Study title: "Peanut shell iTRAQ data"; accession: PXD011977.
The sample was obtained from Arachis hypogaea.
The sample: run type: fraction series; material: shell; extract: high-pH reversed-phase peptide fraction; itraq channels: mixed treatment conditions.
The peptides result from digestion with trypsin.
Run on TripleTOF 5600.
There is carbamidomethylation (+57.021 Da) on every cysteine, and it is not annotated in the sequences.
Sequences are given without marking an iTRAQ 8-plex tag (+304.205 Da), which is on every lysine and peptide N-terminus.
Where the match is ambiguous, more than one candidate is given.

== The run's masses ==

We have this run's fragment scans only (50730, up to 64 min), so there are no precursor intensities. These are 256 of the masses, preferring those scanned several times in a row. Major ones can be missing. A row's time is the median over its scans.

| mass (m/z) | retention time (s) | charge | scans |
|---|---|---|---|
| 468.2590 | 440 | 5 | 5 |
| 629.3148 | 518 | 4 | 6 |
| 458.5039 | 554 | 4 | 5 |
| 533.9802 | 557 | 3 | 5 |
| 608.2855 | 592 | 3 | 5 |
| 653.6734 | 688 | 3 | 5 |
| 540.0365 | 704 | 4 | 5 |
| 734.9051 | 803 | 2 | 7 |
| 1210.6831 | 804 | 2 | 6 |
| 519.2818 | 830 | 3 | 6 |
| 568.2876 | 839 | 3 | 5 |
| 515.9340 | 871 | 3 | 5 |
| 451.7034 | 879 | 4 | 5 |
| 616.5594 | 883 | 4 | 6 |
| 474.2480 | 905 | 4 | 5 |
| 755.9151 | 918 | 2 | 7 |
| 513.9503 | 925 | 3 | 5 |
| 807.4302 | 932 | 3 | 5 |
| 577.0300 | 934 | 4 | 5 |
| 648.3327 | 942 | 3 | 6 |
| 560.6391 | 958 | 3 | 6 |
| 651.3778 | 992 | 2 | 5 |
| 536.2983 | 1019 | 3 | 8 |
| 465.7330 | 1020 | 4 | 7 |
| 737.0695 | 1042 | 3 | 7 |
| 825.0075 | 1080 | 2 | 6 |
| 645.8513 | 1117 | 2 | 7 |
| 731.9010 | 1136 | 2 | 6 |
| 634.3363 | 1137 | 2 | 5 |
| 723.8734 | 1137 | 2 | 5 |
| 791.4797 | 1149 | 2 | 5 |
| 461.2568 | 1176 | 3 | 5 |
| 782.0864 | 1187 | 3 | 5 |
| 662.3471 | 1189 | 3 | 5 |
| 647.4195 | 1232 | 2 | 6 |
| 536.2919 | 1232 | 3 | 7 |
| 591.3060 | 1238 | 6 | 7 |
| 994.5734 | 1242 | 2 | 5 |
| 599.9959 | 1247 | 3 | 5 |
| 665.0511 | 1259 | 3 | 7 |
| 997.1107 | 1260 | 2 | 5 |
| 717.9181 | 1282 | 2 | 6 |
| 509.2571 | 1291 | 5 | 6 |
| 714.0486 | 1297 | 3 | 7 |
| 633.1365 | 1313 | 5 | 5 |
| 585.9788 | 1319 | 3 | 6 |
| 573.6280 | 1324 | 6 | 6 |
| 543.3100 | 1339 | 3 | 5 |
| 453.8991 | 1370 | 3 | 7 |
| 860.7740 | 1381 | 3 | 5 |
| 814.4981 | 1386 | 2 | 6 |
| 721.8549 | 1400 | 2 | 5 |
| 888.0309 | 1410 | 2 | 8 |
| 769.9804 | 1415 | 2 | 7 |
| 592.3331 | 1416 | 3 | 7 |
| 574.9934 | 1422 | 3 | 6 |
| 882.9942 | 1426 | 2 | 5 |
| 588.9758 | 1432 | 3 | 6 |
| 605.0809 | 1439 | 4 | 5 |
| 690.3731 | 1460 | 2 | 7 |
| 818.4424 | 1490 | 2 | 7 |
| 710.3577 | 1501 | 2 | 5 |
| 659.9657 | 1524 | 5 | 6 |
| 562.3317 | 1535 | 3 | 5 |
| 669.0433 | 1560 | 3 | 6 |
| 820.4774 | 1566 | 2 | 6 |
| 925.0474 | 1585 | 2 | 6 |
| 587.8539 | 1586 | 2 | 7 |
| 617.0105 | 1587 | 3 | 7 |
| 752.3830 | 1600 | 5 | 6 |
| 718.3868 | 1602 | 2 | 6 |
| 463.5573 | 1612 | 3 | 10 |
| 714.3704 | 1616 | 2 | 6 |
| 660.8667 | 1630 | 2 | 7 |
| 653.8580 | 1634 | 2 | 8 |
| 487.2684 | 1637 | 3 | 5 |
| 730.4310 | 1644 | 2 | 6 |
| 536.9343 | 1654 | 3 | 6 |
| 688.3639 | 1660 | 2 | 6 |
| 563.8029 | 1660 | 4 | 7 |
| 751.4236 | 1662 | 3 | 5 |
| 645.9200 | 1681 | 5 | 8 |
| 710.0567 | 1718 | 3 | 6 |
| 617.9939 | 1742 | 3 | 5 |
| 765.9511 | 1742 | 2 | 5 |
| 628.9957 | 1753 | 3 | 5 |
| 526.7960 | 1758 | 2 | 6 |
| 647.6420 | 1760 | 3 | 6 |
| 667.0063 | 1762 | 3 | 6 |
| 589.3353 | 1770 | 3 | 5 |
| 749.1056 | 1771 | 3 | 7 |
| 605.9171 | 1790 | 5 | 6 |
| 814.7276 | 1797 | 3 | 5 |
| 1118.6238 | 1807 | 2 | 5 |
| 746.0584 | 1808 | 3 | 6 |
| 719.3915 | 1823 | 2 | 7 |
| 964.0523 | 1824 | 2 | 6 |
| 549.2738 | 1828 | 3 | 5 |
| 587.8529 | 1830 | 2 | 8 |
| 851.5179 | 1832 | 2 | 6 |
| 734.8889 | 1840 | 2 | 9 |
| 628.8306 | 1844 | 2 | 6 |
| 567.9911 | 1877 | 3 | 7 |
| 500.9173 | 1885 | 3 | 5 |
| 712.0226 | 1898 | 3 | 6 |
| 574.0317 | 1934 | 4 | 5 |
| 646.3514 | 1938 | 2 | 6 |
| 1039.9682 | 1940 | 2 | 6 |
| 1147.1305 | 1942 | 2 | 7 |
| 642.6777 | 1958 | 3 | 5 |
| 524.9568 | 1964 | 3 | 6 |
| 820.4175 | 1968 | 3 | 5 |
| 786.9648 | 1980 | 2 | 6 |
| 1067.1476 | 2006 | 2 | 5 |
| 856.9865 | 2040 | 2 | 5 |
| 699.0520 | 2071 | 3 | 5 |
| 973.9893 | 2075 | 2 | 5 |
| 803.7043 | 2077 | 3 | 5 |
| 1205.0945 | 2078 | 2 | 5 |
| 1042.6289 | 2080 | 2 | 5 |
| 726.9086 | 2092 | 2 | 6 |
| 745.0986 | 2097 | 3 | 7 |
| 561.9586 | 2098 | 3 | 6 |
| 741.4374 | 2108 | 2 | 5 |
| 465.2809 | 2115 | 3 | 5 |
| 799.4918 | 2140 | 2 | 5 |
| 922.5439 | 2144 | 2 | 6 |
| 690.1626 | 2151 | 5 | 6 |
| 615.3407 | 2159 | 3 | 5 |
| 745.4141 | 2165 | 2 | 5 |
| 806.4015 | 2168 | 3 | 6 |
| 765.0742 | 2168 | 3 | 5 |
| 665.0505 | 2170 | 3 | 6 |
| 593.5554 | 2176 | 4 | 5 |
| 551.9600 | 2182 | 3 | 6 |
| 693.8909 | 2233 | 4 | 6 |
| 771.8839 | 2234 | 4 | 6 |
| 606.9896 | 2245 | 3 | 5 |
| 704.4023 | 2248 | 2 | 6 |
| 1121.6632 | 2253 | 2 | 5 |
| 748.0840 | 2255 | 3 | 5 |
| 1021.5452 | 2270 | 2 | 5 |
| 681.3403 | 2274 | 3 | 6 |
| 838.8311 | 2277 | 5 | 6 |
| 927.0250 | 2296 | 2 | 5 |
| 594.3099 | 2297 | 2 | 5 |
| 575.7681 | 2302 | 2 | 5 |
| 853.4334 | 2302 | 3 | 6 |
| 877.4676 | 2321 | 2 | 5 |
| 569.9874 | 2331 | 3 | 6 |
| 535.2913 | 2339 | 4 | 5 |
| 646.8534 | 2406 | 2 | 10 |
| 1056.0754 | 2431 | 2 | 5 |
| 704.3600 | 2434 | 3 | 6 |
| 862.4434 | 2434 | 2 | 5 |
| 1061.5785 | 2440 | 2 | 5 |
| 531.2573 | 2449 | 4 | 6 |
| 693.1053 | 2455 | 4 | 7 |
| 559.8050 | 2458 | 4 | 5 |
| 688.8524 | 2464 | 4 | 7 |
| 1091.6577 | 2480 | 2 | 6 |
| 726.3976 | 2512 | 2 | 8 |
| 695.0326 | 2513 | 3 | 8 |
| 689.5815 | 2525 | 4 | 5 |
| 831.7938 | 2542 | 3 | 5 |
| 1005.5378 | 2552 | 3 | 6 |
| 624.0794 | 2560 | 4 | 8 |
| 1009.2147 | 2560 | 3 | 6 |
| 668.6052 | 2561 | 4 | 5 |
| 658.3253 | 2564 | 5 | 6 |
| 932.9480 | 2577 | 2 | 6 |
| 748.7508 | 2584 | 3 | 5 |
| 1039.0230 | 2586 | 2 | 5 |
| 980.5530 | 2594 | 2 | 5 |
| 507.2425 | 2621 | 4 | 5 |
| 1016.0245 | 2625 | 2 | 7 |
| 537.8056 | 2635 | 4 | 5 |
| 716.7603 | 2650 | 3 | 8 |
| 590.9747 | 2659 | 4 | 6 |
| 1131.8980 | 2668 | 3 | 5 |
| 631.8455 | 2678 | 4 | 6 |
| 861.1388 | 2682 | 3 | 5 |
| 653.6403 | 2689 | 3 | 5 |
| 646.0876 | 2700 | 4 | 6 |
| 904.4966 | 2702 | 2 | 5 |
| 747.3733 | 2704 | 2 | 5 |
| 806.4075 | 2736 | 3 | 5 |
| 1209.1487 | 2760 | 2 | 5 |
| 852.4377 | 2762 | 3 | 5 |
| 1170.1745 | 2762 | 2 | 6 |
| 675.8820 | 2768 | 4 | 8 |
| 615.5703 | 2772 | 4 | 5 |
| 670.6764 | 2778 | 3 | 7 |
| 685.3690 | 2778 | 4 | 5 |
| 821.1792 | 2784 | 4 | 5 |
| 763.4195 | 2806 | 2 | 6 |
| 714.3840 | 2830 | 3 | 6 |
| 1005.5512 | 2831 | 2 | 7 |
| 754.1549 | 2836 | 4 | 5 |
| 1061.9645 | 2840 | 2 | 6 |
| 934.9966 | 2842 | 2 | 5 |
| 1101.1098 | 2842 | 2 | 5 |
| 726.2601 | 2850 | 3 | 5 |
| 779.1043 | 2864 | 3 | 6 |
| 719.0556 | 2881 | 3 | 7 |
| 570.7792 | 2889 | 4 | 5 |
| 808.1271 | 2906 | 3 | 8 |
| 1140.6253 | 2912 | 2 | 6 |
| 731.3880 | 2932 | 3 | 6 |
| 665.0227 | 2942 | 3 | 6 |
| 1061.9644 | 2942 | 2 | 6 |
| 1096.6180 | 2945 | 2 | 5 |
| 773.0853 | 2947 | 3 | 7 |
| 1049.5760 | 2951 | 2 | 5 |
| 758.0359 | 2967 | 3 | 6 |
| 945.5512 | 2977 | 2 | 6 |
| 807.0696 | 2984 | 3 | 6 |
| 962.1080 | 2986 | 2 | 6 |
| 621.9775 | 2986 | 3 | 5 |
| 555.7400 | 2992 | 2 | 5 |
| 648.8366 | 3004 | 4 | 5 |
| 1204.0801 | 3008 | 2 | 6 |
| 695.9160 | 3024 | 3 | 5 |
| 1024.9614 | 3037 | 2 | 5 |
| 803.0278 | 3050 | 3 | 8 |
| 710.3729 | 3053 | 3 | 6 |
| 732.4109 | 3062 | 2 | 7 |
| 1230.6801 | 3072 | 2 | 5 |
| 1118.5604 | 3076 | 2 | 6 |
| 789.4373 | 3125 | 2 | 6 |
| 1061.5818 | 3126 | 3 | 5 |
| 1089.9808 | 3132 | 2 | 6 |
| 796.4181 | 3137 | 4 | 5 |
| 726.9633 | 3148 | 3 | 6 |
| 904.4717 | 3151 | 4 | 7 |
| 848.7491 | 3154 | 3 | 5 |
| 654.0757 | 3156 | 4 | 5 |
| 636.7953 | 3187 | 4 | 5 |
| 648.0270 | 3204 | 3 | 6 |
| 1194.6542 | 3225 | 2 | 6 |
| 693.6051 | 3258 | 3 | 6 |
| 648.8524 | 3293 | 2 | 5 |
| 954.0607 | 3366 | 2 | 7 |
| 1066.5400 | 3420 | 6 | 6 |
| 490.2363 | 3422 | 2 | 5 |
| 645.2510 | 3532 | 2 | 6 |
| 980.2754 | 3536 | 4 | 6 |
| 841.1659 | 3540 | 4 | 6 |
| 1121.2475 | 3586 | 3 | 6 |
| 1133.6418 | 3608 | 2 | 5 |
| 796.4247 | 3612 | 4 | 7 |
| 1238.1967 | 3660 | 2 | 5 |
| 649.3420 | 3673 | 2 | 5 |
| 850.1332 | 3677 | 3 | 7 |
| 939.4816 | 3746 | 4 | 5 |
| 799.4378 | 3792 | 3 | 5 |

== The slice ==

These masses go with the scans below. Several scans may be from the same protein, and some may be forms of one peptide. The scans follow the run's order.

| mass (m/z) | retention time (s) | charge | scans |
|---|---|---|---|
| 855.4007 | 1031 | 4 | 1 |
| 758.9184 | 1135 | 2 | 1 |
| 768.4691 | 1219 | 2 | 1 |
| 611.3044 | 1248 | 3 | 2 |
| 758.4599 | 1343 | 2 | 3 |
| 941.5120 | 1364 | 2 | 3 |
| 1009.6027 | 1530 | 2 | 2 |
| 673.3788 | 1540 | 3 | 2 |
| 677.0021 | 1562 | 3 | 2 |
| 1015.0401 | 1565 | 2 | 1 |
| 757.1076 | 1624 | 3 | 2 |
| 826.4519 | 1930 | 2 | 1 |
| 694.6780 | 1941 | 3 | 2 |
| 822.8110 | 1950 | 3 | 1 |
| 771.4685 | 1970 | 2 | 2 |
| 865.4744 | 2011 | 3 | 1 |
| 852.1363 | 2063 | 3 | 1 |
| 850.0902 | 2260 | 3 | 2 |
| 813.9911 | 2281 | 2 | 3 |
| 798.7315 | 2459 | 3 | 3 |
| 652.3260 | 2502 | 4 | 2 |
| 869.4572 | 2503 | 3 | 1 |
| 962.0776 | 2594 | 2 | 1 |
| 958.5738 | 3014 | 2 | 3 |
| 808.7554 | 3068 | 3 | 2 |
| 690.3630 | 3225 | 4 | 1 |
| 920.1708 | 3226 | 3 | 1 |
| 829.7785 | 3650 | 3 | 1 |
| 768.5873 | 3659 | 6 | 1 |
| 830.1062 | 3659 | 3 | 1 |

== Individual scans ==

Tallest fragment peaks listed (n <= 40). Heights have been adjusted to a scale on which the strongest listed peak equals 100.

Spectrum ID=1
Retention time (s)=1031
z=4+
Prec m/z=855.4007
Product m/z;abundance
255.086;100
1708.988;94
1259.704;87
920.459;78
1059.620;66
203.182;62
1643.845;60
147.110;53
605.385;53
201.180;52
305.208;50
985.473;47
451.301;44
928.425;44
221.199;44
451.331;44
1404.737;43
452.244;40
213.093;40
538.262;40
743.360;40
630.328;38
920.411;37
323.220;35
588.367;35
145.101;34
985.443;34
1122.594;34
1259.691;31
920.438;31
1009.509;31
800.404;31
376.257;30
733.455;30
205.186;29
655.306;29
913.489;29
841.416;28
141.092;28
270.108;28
Identified fragments: y3 at 605.385; y5 at 733.455; y11 at 1259.691; b1 at 452.244; b3 at 743.360; b4 at 800.404; b7 at 985.473; y3-17 at 588.367
Call: M[Oxidation]YQGGAGPDMGAGAMDDDVPPSASSGAGPK [about even, 60%]

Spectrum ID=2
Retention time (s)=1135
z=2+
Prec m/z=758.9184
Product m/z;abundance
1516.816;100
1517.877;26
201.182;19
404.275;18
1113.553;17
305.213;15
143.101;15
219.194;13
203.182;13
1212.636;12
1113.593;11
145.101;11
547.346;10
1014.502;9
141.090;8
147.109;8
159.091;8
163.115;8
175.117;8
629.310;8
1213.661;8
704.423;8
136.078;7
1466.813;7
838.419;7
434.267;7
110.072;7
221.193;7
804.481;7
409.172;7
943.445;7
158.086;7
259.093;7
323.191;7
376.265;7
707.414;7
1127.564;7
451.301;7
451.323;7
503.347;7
Identified fragments: y1 at 175.117; y5 at 629.310; y8 at 943.445; y9 at 1014.502; y10 at 1113.553; b1 at 404.275; b2 at 503.347; precursor at 1516.816; Y immonium at 136.078
Call: VVASQVYGYAR [almost certain, 99%]

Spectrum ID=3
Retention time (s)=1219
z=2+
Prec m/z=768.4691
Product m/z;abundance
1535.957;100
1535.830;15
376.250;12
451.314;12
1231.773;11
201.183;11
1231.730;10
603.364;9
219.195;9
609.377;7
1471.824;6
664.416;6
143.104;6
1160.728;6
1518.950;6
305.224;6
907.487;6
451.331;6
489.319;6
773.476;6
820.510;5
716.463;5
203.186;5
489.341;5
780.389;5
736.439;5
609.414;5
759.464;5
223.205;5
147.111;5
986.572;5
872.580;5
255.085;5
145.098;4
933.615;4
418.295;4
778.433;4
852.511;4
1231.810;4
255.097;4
Identified fragments: y1 at 451.314; y3 at 664.416; y5 at 820.510; y6 at 933.615; y8 at 1160.728; b1 at 376.250; b2 at 489.341; b4 at 716.463; b5 at 773.476
Call: ALNLGVNVK [almost certain, 99%]

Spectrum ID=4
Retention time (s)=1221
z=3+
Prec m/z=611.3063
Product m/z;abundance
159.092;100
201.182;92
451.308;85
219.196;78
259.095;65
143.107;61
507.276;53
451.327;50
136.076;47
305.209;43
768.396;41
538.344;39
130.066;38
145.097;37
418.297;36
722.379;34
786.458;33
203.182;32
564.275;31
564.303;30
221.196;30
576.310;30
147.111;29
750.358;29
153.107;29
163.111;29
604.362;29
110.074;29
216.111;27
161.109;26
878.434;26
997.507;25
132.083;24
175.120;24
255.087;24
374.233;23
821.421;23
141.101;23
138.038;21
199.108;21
Identified fragments: y2 at 538.344; y4 at 768.396; b2 at 507.276; b3 at 564.303; b4 at 750.358; b5 at 821.421; b6 at 878.434; a4 at 722.379; W immonium at 159.092
Call: SDGWAGWDDSK [almost certain, 99%]

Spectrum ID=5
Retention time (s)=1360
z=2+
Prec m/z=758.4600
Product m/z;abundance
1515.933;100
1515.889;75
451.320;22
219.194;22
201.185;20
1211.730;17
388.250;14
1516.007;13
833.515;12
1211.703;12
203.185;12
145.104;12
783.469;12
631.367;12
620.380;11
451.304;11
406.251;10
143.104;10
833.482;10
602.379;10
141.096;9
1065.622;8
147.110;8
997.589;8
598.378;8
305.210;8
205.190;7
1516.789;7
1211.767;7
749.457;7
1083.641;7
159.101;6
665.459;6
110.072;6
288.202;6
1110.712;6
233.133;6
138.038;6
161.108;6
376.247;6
Identified fragments: y1 at 451.320; y2 at 598.378; y4 at 783.469; y6 at 997.589; b7 at 1065.622; b3-18 at 602.379; precursor-18^2 at 749.457; precursor at 1515.933; cleaved tag at 305.210
Call: TLTIGQFK [highly likely, 90%]

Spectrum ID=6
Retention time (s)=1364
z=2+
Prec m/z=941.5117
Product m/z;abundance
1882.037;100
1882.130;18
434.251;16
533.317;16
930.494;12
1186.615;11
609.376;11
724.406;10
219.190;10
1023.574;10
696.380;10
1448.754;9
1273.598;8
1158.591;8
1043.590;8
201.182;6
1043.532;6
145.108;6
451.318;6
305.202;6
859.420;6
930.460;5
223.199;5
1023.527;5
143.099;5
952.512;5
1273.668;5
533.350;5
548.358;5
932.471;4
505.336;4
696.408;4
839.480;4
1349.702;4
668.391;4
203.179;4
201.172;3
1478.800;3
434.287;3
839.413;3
Identified fragments: y1 at 451.318; y3 at 609.376; y4 at 724.406; y6 at 952.512; y7 at 1023.574; y8 at 1186.615; y9 at 1349.702; y10 at 1448.754; b1 at 434.251; b2 at 533.317; b3 at 696.380; b5 at 930.494; b6 at 1043.590; b7 at 1158.591; b8 at 1273.598; y1-17 at 434.287; a2 at 505.336; a3 at 668.391
Call: EVYYALDDTGK [almost certain, 99%]

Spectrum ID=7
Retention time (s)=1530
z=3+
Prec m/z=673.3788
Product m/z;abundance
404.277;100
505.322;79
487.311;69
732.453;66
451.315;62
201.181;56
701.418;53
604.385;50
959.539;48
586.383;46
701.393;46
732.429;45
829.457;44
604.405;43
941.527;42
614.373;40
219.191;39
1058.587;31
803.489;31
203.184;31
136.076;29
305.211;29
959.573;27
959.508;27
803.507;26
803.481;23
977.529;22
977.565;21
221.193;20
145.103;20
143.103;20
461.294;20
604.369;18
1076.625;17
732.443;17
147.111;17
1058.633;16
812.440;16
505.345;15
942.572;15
Identified fragments: y1 at 451.315; y2 at 614.373; y3 at 701.418; y4 at 829.457; y5 at 942.572; b1 at 404.277; b2 at 505.322; b3 at 604.405; b4 at 732.453; b5 at 803.489; b7 at 977.565; b8 at 1076.625; y4-17 at 812.440; b2-18 at 487.311; b3-18 at 586.383; b7-18 at 959.539; b8-18 at 1058.633; Y immonium at 136.076; cleaved tag at 305.211
Call: VTVQASSVIQSYK [almost certain, 99%]

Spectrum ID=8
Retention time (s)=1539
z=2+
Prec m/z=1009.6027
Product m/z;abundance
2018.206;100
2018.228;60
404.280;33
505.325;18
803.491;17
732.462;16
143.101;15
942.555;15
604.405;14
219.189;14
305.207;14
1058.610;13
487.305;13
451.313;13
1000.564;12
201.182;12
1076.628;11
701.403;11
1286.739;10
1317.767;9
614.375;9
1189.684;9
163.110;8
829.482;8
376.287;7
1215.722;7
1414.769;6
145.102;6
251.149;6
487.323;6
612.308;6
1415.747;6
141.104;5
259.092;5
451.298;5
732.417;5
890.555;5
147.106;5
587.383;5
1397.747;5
Same neutral mass as scan 7, in a different charge state and at about the same time. The peaks in common include that scan's b3, b4, b5, b8, y1, y2, y3 and y5.
Identified fragments: y1 at 451.313; y2 at 614.375; y3 at 701.403; y4 at 829.482; y5 at 942.555; y9 at 1286.739; y10 at 1414.769; b1 at 404.280; b2 at 505.325; b3 at 604.405; b4 at 732.462; b5 at 803.491; b8 at 1076.628; b10 at 1317.767; y10-17 at 1397.747; b2-18 at 487.323; b8-18 at 1058.610; a1 at 376.287
Call: VTVQASSVIQSYK [almost certain, 99%]

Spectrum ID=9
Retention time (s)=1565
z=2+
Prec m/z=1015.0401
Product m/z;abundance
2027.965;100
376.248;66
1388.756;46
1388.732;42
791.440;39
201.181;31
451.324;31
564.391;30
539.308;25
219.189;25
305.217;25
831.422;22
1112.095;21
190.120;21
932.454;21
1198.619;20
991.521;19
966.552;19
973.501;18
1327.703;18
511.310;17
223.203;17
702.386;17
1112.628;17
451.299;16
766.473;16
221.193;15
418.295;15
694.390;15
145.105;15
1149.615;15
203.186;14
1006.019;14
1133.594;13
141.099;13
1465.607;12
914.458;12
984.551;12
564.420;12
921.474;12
Identified fragments: y1 at 451.324; y2 at 564.391; y4 at 766.473; y6 at 966.552; y8 at 1198.619; b1 at 376.248; b2 at 539.308; b3 at 702.386; b4 at 831.422; b5 at 932.454; b5-18 at 914.458; a2 at 511.310; precursor-18^2 at 1006.019
Call: AYYETMAESDLK [almost certain, 99%]

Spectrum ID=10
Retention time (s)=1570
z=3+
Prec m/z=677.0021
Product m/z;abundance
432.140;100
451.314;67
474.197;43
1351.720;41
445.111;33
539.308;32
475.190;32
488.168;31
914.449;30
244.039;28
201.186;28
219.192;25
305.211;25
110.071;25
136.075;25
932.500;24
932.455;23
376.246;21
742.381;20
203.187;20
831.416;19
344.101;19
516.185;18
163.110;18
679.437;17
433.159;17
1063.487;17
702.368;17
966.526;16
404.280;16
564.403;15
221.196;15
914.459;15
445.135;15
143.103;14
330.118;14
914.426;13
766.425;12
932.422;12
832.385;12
Same neutral mass as scan 9, in a different charge state and at about the same time. The peaks in common include that scan's b1, b2, b4, b5, y1 and y2.
Identified fragments: y1 at 451.314; y2 at 564.403; y3 at 679.437; y6 at 966.526; b1 at 376.246; b2 at 539.308; b3 at 702.368; b4 at 831.416; b5 at 932.455; b6 at 1063.487; b5-18 at 914.459; Y immonium at 136.075; cleaved tag at 305.211
Call: AYYETMAESDLK [almost certain, 99%]

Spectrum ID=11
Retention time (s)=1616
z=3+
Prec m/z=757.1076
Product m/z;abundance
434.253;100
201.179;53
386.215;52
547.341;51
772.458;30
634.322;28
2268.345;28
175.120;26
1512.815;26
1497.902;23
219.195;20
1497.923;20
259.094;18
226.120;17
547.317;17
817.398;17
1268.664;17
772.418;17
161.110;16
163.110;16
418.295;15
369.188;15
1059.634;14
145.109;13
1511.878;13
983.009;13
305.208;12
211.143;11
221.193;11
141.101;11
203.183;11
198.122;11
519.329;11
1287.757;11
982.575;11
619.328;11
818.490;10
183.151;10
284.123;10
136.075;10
Identified fragments: y1 at 175.120; y4 at 386.215; y9 at 1287.757; y11 at 1497.902; b1 at 434.253; b2 at 547.341; b4 at 772.458; b6 at 982.575; y4-17 at 369.188
Call: EIPQPLIDQLKPGGR [highly likely, 90%]

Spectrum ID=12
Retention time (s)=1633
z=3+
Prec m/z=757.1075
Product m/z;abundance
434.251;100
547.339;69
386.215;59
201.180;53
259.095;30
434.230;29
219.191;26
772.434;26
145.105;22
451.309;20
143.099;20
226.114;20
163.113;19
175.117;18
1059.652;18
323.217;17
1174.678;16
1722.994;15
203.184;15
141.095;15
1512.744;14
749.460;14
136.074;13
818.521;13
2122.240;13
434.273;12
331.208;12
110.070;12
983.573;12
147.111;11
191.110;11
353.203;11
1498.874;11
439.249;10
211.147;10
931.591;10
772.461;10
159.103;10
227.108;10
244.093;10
The same precursor as scan 11 and at about the same time. Recurring here: scan 11's b1, b2, b4, y1 and y4.
Identified fragments: y1 at 175.117; y4 at 386.215; y5 at 818.521; y6 at 931.591; y7 at 1059.652; y8 at 1174.678; y11^2 at 749.460; y13 at 1722.994; b1 at 434.251; b2 at 547.339; b4 at 772.461; DQ internal at 244.093
Call: EIPQPLIDQLKPGGR [almost certain, 99%]

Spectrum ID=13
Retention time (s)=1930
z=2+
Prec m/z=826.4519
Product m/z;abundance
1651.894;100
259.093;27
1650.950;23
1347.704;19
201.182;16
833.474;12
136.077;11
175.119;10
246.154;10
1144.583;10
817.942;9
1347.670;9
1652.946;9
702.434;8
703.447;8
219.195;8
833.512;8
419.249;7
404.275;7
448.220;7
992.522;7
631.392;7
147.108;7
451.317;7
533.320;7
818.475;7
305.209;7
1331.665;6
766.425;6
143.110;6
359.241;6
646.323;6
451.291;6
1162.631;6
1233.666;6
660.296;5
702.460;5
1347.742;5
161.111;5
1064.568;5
Identified fragments: y1 at 175.119; y3 at 359.241; y8 at 992.522; y10 at 1162.631; y11 at 1233.666; b10-17 at 1347.670; precursor-17^2 at 817.942; Y immonium at 136.077
Call: NAGIQNLYDAIR [highly likely, 90%]

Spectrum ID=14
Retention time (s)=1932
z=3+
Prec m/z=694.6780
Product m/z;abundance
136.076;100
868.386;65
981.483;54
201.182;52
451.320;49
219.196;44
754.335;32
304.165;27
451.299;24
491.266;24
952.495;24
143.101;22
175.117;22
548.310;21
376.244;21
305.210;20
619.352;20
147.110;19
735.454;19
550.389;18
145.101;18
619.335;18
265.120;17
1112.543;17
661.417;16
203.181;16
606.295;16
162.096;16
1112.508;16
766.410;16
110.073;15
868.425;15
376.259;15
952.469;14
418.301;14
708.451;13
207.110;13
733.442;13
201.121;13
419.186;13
Identified fragments: y1 at 175.117; y8 at 754.335; b2 at 548.310; b3 at 619.352; b4 at 766.410; b6 at 952.495; y11-18 at 1112.508; Y immonium at 136.076; cleaved tag at 305.210
Call: GWAFADVNYGGSTGYGR [highly likely, 90%]

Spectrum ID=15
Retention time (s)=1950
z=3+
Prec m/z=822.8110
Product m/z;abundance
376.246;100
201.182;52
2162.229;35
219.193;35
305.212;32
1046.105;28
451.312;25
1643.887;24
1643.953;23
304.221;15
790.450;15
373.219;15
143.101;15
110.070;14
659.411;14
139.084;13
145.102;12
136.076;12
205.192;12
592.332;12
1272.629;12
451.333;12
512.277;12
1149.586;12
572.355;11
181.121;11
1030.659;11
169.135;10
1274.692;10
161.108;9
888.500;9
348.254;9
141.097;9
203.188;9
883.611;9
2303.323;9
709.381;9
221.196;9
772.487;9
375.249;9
Identified fragments: y1 at 451.312; y2 at 883.611; y13^2 at 1046.105; b1 at 376.246; b4 at 659.411; b5 at 772.487; a1 at 348.254; cleaved tag at 305.212
Call: APVSLDFDTSVFKK [highly likely, 90%]

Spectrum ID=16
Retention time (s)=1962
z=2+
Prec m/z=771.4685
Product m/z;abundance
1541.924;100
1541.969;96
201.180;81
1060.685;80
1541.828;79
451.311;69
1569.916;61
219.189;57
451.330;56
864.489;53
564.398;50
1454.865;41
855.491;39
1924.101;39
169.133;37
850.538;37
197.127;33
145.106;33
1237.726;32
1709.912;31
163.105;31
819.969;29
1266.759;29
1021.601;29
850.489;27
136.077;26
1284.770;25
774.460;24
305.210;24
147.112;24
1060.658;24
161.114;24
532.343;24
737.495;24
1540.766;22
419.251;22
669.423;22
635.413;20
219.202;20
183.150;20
Identified fragments: y1 at 451.311; y3 at 669.423; b1 at 419.251; b2 at 532.343; b4 at 774.460; cleaved tag at 305.210
Call: NLIEVFAK [highly likely, 90%]

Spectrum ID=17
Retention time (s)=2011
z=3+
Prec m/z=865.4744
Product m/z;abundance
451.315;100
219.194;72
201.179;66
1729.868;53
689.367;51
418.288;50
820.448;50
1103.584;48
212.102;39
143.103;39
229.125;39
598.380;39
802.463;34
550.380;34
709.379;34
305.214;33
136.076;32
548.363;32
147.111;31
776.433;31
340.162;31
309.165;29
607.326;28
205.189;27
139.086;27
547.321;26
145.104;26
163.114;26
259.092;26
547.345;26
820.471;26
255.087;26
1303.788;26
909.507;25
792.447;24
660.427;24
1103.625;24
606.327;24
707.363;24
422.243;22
Identified fragments: y1 at 451.315; y5 at 909.507; b2 at 547.345; b3 at 660.427; b7 at 1103.584
Call: LELENAEVPASDLSLEEK [highly likely, 90%]

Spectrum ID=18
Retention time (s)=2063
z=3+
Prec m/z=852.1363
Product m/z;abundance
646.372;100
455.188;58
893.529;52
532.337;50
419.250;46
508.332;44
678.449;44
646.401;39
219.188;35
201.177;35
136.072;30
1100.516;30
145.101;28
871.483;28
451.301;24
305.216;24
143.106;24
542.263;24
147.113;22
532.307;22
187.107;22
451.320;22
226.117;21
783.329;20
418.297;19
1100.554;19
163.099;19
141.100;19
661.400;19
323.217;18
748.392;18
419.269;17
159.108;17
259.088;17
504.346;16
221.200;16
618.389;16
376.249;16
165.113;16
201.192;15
Identified fragments: y1 at 451.320; y2 at 508.332; y4 at 678.449; y6 at 893.529; y10^2 at 646.401; b1 at 419.250; b2 at 532.337; b3 at 646.372; b5 at 871.483; b7 at 1100.554; y4-17 at 661.400; a2 at 504.346; a3 at 618.389; SV internal at 187.107; PQ internal at 226.117; PQND internal at 455.188
Call: NINPQNDYLSVVSQGIGK [almost certain, 99%]

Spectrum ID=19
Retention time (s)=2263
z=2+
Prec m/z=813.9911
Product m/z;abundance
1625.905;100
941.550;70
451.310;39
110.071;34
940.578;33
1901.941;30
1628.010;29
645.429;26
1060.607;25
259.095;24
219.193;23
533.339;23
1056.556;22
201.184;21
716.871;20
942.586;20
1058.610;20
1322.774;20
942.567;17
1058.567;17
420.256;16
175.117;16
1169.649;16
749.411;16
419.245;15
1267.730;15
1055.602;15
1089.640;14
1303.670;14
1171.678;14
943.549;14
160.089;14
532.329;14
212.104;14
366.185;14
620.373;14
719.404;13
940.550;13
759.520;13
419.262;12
Identified fragments: y1 at 451.310; b8 at 1089.640
Call: SSLLAELASK [about even, 60%]

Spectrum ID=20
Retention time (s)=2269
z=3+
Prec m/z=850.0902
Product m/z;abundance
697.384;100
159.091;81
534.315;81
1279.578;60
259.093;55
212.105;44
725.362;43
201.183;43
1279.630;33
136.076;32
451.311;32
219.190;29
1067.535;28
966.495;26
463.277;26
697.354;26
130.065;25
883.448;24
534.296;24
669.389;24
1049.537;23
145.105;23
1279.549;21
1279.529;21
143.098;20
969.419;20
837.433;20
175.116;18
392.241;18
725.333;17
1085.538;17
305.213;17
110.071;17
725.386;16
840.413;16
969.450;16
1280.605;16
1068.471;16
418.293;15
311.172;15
Identified fragments: y1 at 175.116; y7 at 725.362; y9 at 969.419; y10 at 1068.471; y12 at 1279.578; b1 at 392.241; b2 at 463.277; b3 at 534.315; b4 at 697.384; b5 at 883.448; b7 at 1085.538; b6-18 at 966.495; b7-18 at 1067.535; Y immonium at 136.076; W immonium at 159.091
Call: SAAYWTTLAPNVEDYSGTAAR [almost certain, 99%]

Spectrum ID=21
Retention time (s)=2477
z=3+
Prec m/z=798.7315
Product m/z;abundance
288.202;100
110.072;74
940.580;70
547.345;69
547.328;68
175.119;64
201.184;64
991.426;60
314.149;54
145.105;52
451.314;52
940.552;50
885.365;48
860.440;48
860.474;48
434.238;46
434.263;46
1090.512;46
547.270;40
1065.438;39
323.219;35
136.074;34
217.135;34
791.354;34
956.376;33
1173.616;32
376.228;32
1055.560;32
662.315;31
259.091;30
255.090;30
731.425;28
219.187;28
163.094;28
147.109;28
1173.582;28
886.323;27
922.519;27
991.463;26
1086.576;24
Identified fragments: y1 at 175.119; y2 at 288.202; y6 at 662.315; y7 at 791.354; y9 at 991.426; y10 at 1090.512; b1 at 434.263; b2 at 547.345; b4 at 731.425; b5 at 860.474; b7-18 at 1086.576; b8-18 at 1173.616
Call: ELPSEPFSLVAEEDSGDLR [almost certain, 99%]

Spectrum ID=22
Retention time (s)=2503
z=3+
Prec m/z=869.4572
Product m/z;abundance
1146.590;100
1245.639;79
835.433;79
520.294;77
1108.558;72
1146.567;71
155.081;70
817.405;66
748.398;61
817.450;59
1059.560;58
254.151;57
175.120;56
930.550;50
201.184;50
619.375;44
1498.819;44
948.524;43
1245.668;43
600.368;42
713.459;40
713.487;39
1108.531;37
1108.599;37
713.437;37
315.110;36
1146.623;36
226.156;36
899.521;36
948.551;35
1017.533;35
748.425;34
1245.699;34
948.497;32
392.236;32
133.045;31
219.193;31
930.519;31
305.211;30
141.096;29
Identified fragments: y1 at 175.120; y7 at 713.459; y9 at 899.521; y10 at 1059.560; y11 at 1146.590; y12 at 1245.668; y15 at 1498.819; b2 at 520.294; b3 at 619.375; b4 at 748.425; b5 at 835.433; b6 at 948.524; b7 at 1108.558; b5-18 at 817.450; b6-18 at 930.519; PG internal at 155.081; PGV internal at 254.151; CPG internal at 315.110; cleaved tag at 305.211
Call: SQVESLCPGVVSCADILAVAAR [almost certain, 99%]

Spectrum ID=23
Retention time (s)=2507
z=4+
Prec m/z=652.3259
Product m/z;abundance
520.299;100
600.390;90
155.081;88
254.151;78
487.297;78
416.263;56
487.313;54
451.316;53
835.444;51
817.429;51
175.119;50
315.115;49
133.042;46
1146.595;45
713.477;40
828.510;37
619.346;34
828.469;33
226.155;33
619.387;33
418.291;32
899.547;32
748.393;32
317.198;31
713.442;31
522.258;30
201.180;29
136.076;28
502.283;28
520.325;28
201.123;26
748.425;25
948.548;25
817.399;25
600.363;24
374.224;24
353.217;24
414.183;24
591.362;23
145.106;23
Same neutral mass as scan 22, in a different charge state and at about the same time. Recurring here: scan 22's b2, b3, b4, b5, y1 and y11.
Identified fragments: y1 at 175.119; y3 at 317.198; y4 at 416.263; y5 at 487.297; y6 at 600.390; y7 at 713.477; y8 at 828.510; y9 at 899.547; y11 at 1146.595; b2 at 520.299; b3 at 619.387; b4 at 748.425; b5 at 835.444; b6 at 948.548; b2-18 at 502.283; b5-18 at 817.429; PGV internal at 254.151; CPG internal at 315.115; CPGV internal at 414.183
Call: SQVESLCPGVVSCADILAVAAR [almost certain, 99%]

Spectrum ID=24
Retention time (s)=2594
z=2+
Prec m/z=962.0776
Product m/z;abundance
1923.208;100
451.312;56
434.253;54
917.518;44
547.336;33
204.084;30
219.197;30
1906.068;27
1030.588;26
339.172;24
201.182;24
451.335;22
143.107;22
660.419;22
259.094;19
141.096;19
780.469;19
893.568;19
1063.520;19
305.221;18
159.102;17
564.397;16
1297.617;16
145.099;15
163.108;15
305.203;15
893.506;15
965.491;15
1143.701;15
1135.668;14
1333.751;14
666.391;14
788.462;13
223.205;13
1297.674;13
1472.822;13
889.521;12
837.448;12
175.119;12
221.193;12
Identified fragments: y1 at 451.312; y7 at 1135.668; b1 at 434.253; b2 at 547.336; b3 at 660.419; b4 at 788.462; b5 at 917.518; b6 at 1030.588; b7 at 1143.701; b10 at 1472.822; a5 at 889.521
Call: EILQEIINNTK [almost certain, 99%]

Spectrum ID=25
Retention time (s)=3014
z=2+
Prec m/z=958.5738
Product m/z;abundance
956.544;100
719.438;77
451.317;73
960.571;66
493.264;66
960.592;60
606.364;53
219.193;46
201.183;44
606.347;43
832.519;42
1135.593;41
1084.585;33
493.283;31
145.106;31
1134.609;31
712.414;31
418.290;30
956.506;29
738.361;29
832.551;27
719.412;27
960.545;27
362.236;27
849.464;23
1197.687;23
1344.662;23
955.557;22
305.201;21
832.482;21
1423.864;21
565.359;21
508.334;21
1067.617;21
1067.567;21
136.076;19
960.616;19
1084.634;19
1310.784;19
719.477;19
Identified fragments: y1 at 451.317; y2 at 508.334; y3 at 565.359; y6 at 956.544; y8 at 1197.687; y9 at 1310.784; y10 at 1423.864; b1 at 362.236; b2 at 493.283; b3 at 606.364; b4 at 719.438; b5 at 832.519; b6 at 960.592; y7-17 at 1067.567
Call: GMILIQPFFGGK [almost certain, 99%]

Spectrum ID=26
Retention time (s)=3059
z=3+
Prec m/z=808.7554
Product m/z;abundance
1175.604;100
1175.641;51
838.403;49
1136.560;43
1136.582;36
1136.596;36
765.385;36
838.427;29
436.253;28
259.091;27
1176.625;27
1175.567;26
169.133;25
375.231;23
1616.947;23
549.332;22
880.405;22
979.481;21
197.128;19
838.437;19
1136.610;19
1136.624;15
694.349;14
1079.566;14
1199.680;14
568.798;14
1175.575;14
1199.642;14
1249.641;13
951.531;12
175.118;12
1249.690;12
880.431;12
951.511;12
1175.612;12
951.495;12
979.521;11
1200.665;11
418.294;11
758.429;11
Identified fragments: y1 at 175.118; y3 at 375.231; y6 at 694.349; y7 at 765.385; y8 at 880.405; y9 at 979.481; y11 at 1175.604; b1 at 436.253; b2 at 549.332; b5 at 838.427; b6 at 951.511; b7 at 1079.566; b8 at 1136.596; b9 at 1249.690; PV-28 internal at 169.133; PV internal at 197.128
Call: MLSSDIQGIPVVDAGFDSIR [almost certain, 99%]

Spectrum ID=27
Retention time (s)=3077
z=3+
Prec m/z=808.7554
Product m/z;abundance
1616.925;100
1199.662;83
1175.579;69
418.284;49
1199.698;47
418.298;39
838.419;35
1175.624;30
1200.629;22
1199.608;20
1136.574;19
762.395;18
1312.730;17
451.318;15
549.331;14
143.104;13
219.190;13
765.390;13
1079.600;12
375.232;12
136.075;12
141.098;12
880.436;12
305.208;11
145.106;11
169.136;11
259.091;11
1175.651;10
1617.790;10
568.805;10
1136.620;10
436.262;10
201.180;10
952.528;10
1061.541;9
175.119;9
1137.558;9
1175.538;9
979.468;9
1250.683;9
The same precursor as scan 26 and at about the same time. The peaks in common include scan 26's b2, b5, b8, y1, y3, y7, y9 and y11.
Identified fragments: y1 at 175.119; y3 at 375.232; y7 at 765.390; y9 at 979.468; y11 at 1175.624; b2 at 549.331; b5 at 838.419; b8 at 1136.574; b7-18 at 1061.541; cleaved tag at 305.208
Call: MLSSDIQGIPVVDAGFDSIR [highly likely, 90%]

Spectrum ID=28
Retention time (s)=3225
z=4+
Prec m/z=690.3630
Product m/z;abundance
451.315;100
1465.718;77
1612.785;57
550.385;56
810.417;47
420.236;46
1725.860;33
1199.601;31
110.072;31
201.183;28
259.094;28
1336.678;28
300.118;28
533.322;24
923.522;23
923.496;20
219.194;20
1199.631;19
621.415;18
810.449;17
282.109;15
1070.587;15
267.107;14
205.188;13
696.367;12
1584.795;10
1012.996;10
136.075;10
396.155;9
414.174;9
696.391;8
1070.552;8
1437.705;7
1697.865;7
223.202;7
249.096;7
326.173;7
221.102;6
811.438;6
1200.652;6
Identified fragments: y1 at 451.315; y2 at 550.385; y3 at 621.415; b1 at 420.236; b2 at 533.322; b3 at 696.391; b4 at 810.417; b5 at 923.522; b6 at 1070.587; b7 at 1199.631; b8 at 1336.678; b9 at 1465.718; b10 at 1612.785; b11 at 1725.860; b14^2 at 1012.996; a10 at 1584.795; EH-18 internal at 249.096; EH internal at 267.107; PSD-18 internal at 282.109; PSD internal at 300.118; FEH internal at 414.174; H immonium at 110.072; Y immonium at 136.075
Call: DIYNIFEHEFLPSDLAVK [almost certain, 99%]

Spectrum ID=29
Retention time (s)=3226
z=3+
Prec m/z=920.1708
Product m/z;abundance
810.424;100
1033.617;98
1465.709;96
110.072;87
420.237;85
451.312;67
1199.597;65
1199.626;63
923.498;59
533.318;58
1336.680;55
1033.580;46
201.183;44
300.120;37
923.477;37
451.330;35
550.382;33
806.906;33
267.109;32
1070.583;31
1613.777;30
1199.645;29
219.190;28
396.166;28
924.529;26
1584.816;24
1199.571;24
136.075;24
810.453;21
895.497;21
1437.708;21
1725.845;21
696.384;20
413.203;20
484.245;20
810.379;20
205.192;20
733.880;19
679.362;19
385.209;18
Same neutral mass as scan 28, at another charge and at about the same time. The peaks in common include that scan's b4, b6, b7, b8, b9, b11, y1 and y2.
Identified fragments: y1 at 451.312; y2 at 550.382; y7 at 1033.617; b1 at 420.237; b2 at 533.318; b3 at 696.384; b4 at 810.424; b5 at 923.498; b6 at 1070.583; b7 at 1199.626; b8 at 1336.680; b9 at 1465.709; b10^2 at 806.906; b11 at 1725.845; EH internal at 267.109; LPSD internal at 413.203; H immonium at 110.072; Y immonium at 136.075
Call: DIYNIFEHEFLPSDLAVK [almost certain, 99%]

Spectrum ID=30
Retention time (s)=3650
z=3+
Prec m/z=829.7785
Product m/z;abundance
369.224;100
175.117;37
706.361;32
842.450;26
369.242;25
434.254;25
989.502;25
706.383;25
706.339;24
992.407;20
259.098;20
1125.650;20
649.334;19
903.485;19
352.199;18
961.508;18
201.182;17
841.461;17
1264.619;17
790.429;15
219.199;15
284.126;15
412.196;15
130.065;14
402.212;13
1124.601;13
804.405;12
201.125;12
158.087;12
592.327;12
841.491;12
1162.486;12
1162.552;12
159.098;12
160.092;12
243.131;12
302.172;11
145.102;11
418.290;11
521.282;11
Identified fragments: y1 at 175.117; y3 at 369.224; y7 at 841.461; b1 at 434.254; b2 at 521.282; b3 at 592.327; b4 at 649.334; b5 at 706.361; b7 at 989.502; b9 at 1264.619; y3-17 at 352.199; PWQ internal at 412.196
Call: ESAGGPWQFVGLLPLFDPPR [almost certain, 99%]

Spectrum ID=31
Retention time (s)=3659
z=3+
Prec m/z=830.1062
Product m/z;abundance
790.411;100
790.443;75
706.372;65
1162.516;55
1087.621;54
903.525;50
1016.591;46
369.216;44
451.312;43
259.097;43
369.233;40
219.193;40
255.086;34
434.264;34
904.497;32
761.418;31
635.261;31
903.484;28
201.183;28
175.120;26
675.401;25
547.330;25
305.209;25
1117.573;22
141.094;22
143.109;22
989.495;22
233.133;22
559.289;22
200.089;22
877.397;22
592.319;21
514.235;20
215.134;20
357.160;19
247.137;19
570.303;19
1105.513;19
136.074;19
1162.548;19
Identified fragments: y1 at 175.120; y3 at 369.233; b1 at 434.264; b3 at 592.319; b5 at 706.372; b7 at 989.495; b8 at 1117.573
Call: ESAGGPWQFVGLLPLFDPPR isolated at M+1 [more likely than not, 75%]

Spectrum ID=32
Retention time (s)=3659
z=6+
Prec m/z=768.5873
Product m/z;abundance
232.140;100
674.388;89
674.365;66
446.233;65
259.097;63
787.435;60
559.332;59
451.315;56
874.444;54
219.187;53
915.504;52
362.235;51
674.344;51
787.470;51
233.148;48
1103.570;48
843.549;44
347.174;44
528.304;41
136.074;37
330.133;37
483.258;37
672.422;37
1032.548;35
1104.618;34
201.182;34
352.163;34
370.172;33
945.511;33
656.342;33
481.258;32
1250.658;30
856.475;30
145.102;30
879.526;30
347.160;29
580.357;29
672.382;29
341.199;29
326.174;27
Identified fragments: y2 at 232.140; y3 at 347.174; y4 at 446.233; y5 at 559.332; y7 at 787.435; y9 at 945.511; y10 at 1032.548; y11 at 1103.570; y12 at 1250.658; b1 at 362.235; b4 at 674.388; b5 at 787.470; b6 at 915.504; b11^2 at 879.526; b3-18 at 528.304; PDI internal at 326.174; PGTN internal at 370.172; PGTNI internal at 483.258; Y immonium at 136.074
Call: GPSQIQPSILKPDITAPGTNILAAYSLFASASDILVDGR isolated at M+1 [about even, 55%]; or GPSQIQPSILKPDITAPGTN[Deamidated]ILAAYSLFASASDILVDGR [less likely, 30%]; or GPSQIQ[Deamidated]PSILKPDITAPGTNILAAYSLFASASDILVDGR [less likely, 5%]

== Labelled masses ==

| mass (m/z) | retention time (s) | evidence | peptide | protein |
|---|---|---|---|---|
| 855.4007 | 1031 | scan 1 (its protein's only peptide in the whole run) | M[Oxidation]YQGGAGPDMGAGAMDDDVPPSASSGAGPK (uncertain) | Heat shock cognate 70 kDa protein (A0A445DA84), if the peptide is right (rests on one peptide) |
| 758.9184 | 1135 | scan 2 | VVASQVYGYAR | Armadillo repeat-containing protein (A0A444XAY4) |
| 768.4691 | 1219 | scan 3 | ALNLGVNVK | Plasma membrane ATPase (A0A445ENV6) |
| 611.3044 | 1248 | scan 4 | SDGWAGWDDSK | Arf-GAP domain-containing protein (A0A444YMM3) |
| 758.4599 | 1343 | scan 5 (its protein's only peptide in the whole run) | TLTIGQFK | Vacuolar protein sorting-associated protein 29 (A0A445C4R1) (rests on one peptide) |
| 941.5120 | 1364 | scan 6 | EVYYALDDTGK | a variant or close relative of Ketol-acid reductoisomerase, chloroplastic (A0A445ADB6) |
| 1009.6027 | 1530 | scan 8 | VTVQASSVIQSYK | Subtilisin-like protease (A0A445DC98) |
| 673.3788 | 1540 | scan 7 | VTVQASSVIQSYK | Subtilisin-like protease (A0A445DC98) |
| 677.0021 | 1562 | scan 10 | AYYETMAESDLK | 26S proteasome non-ATPase regulatory subunit 2 homolog (A0A445E060) |
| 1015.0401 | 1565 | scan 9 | AYYETMAESDLK | 26S proteasome non-ATPase regulatory subunit 2 homolog (A0A445E060) |
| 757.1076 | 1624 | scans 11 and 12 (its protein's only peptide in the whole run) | EIPQPLIDQLKPGGR | Protein-L-isoaspartate O-methyltransferase (A0A445AT92) (rests on one peptide) |
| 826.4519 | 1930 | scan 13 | NAGIQNLYDAIR | Armadillo repeat-containing protein (A0A444XAY4) |
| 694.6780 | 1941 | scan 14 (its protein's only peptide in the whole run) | GWAFADVNYGGSTGYGR | Peptidase S9 prolyl oligopeptidase catalytic domain-containing protein (A0A445EWZ1) (rests on one peptide) |
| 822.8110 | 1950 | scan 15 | APVSLDFDTSVFKK | Ketol-acid reductoisomerase, chloroplastic (A0A445ADB6) |
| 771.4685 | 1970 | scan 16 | NLIEVFAK | Plasma membrane ATPase (A0A445ENV6) |
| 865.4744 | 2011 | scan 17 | LELENAEVPASDLSLEEK | Nuclear pore complex protein (A0A445AP26) |
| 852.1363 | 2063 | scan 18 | NINPQNDYLSVVSQGIGK | Arf-GAP domain-containing protein (A0A444YMM3) |
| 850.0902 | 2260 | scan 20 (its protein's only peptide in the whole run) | SAAYWTTLAPNVEDYSGTAAR | Senescence domain-containing protein (A0A444WUM3) (rests on one peptide) |
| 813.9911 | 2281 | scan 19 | SSLLAELASK (uncertain) | Eukaryotic translation initiation factor 3 subunit A (A0A444YMJ1), if the peptide is right |
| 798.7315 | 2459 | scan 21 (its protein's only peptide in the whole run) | ELPSEPFSLVAEEDSGDLR | 3'(2'),5'-bisphosphate nucleotidase (A0A444ZSZ3) (rests on one peptide) |
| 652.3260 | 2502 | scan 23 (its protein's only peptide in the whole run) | SQVESLCPGVVSCADILAVAAR | peroxidase (A0A444ZKN7) (rests on one peptide) |
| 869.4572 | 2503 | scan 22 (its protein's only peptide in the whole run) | SQVESLCPGVVSCADILAVAAR | peroxidase (A0A444ZKN7) (rests on one peptide) |
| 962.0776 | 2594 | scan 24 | EILQEIINNTK | 26S proteasome non-ATPase regulatory subunit 2 homolog (A0A445E060) |
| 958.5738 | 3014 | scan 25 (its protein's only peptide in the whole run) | GMILIQPFFGGK | Alpha/beta hydrolase fold-3 domain-containing protein (A0A444XW04) (rests on one peptide) |
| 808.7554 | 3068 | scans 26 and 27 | MLSSDIQGIPVVDAGFDSIR | Nuclear pore complex protein (A0A445AP26) |
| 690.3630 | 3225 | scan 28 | DIYNIFEHEFLPSDLAVK | Eukaryotic translation initiation factor 3 subunit A (A0A444YMJ1) |
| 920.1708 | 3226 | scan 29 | DIYNIFEHEFLPSDLAVK | Eukaryotic translation initiation factor 3 subunit A (A0A444YMJ1) |
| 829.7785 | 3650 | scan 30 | ESAGGPWQFVGLLPLFDPPR | Plasma membrane ATPase (A0A445ENV6) |
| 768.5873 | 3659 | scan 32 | GPSQIQPSILKPDITAPGTNILAAYSLFASASDILVDGR isolated at M+1 (uncertain) | Subtilisin-like protease (A0A445DC98) |
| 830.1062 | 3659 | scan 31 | ESAGGPWQFVGLLPLFDPPR isolated at M+1 (uncertain) | Plasma membrane ATPase (A0A445ENV6), if the peptide is right |

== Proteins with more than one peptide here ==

- Scans 2 and 13: 2 peptides of Armadillo repeat-containing protein (Ahy_B10g106459, A0A444XAY4). These scans cover residues 212-223 and 233-243 of its 463 residues.
- Scans 3, 16 and 30: 3 peptides of Plasma membrane ATPase (Ahy_A01g001538, A0A445ENV6). These scans cover residues 346-353, 473-492 and 502-510 of its 949 residues. Scan 31 may belong here too.
- Scans 4 and 18: 2 peptides of Arf-GAP domain-containing protein (Ahy_B06g081989, A0A444YMM3). These scans cover residues 250-267 and 519-529 of its 590 residues.
- Scans 6 and 15: 2 peptides of Ketol-acid reductoisomerase, chloroplastic (Ahy_B02g057799, A0A445ADB6) or of its close relatives.
- Scans 7, 8 and 32: 2 peptides of Subtilisin-like protease (Ahy_A04g017838, A0A445DC98). These scans cover residues 532-570 and 758-770 of its 795 residues.
- Scans 9, 10 and 24: 2 peptides of 26S proteasome non-ATPase regulatory subunit 2 homolog (Ahy_A03g015199, A0A445E060). These scans cover residues 99-110 and 311-321 of its 889 residues.
- Scans 17, 26 and 27: 2 peptides of Nuclear pore complex protein (Ahy_B01g052297, A0A445AP26). These scans cover residues 94-113 and 825-842 of its 1087 residues.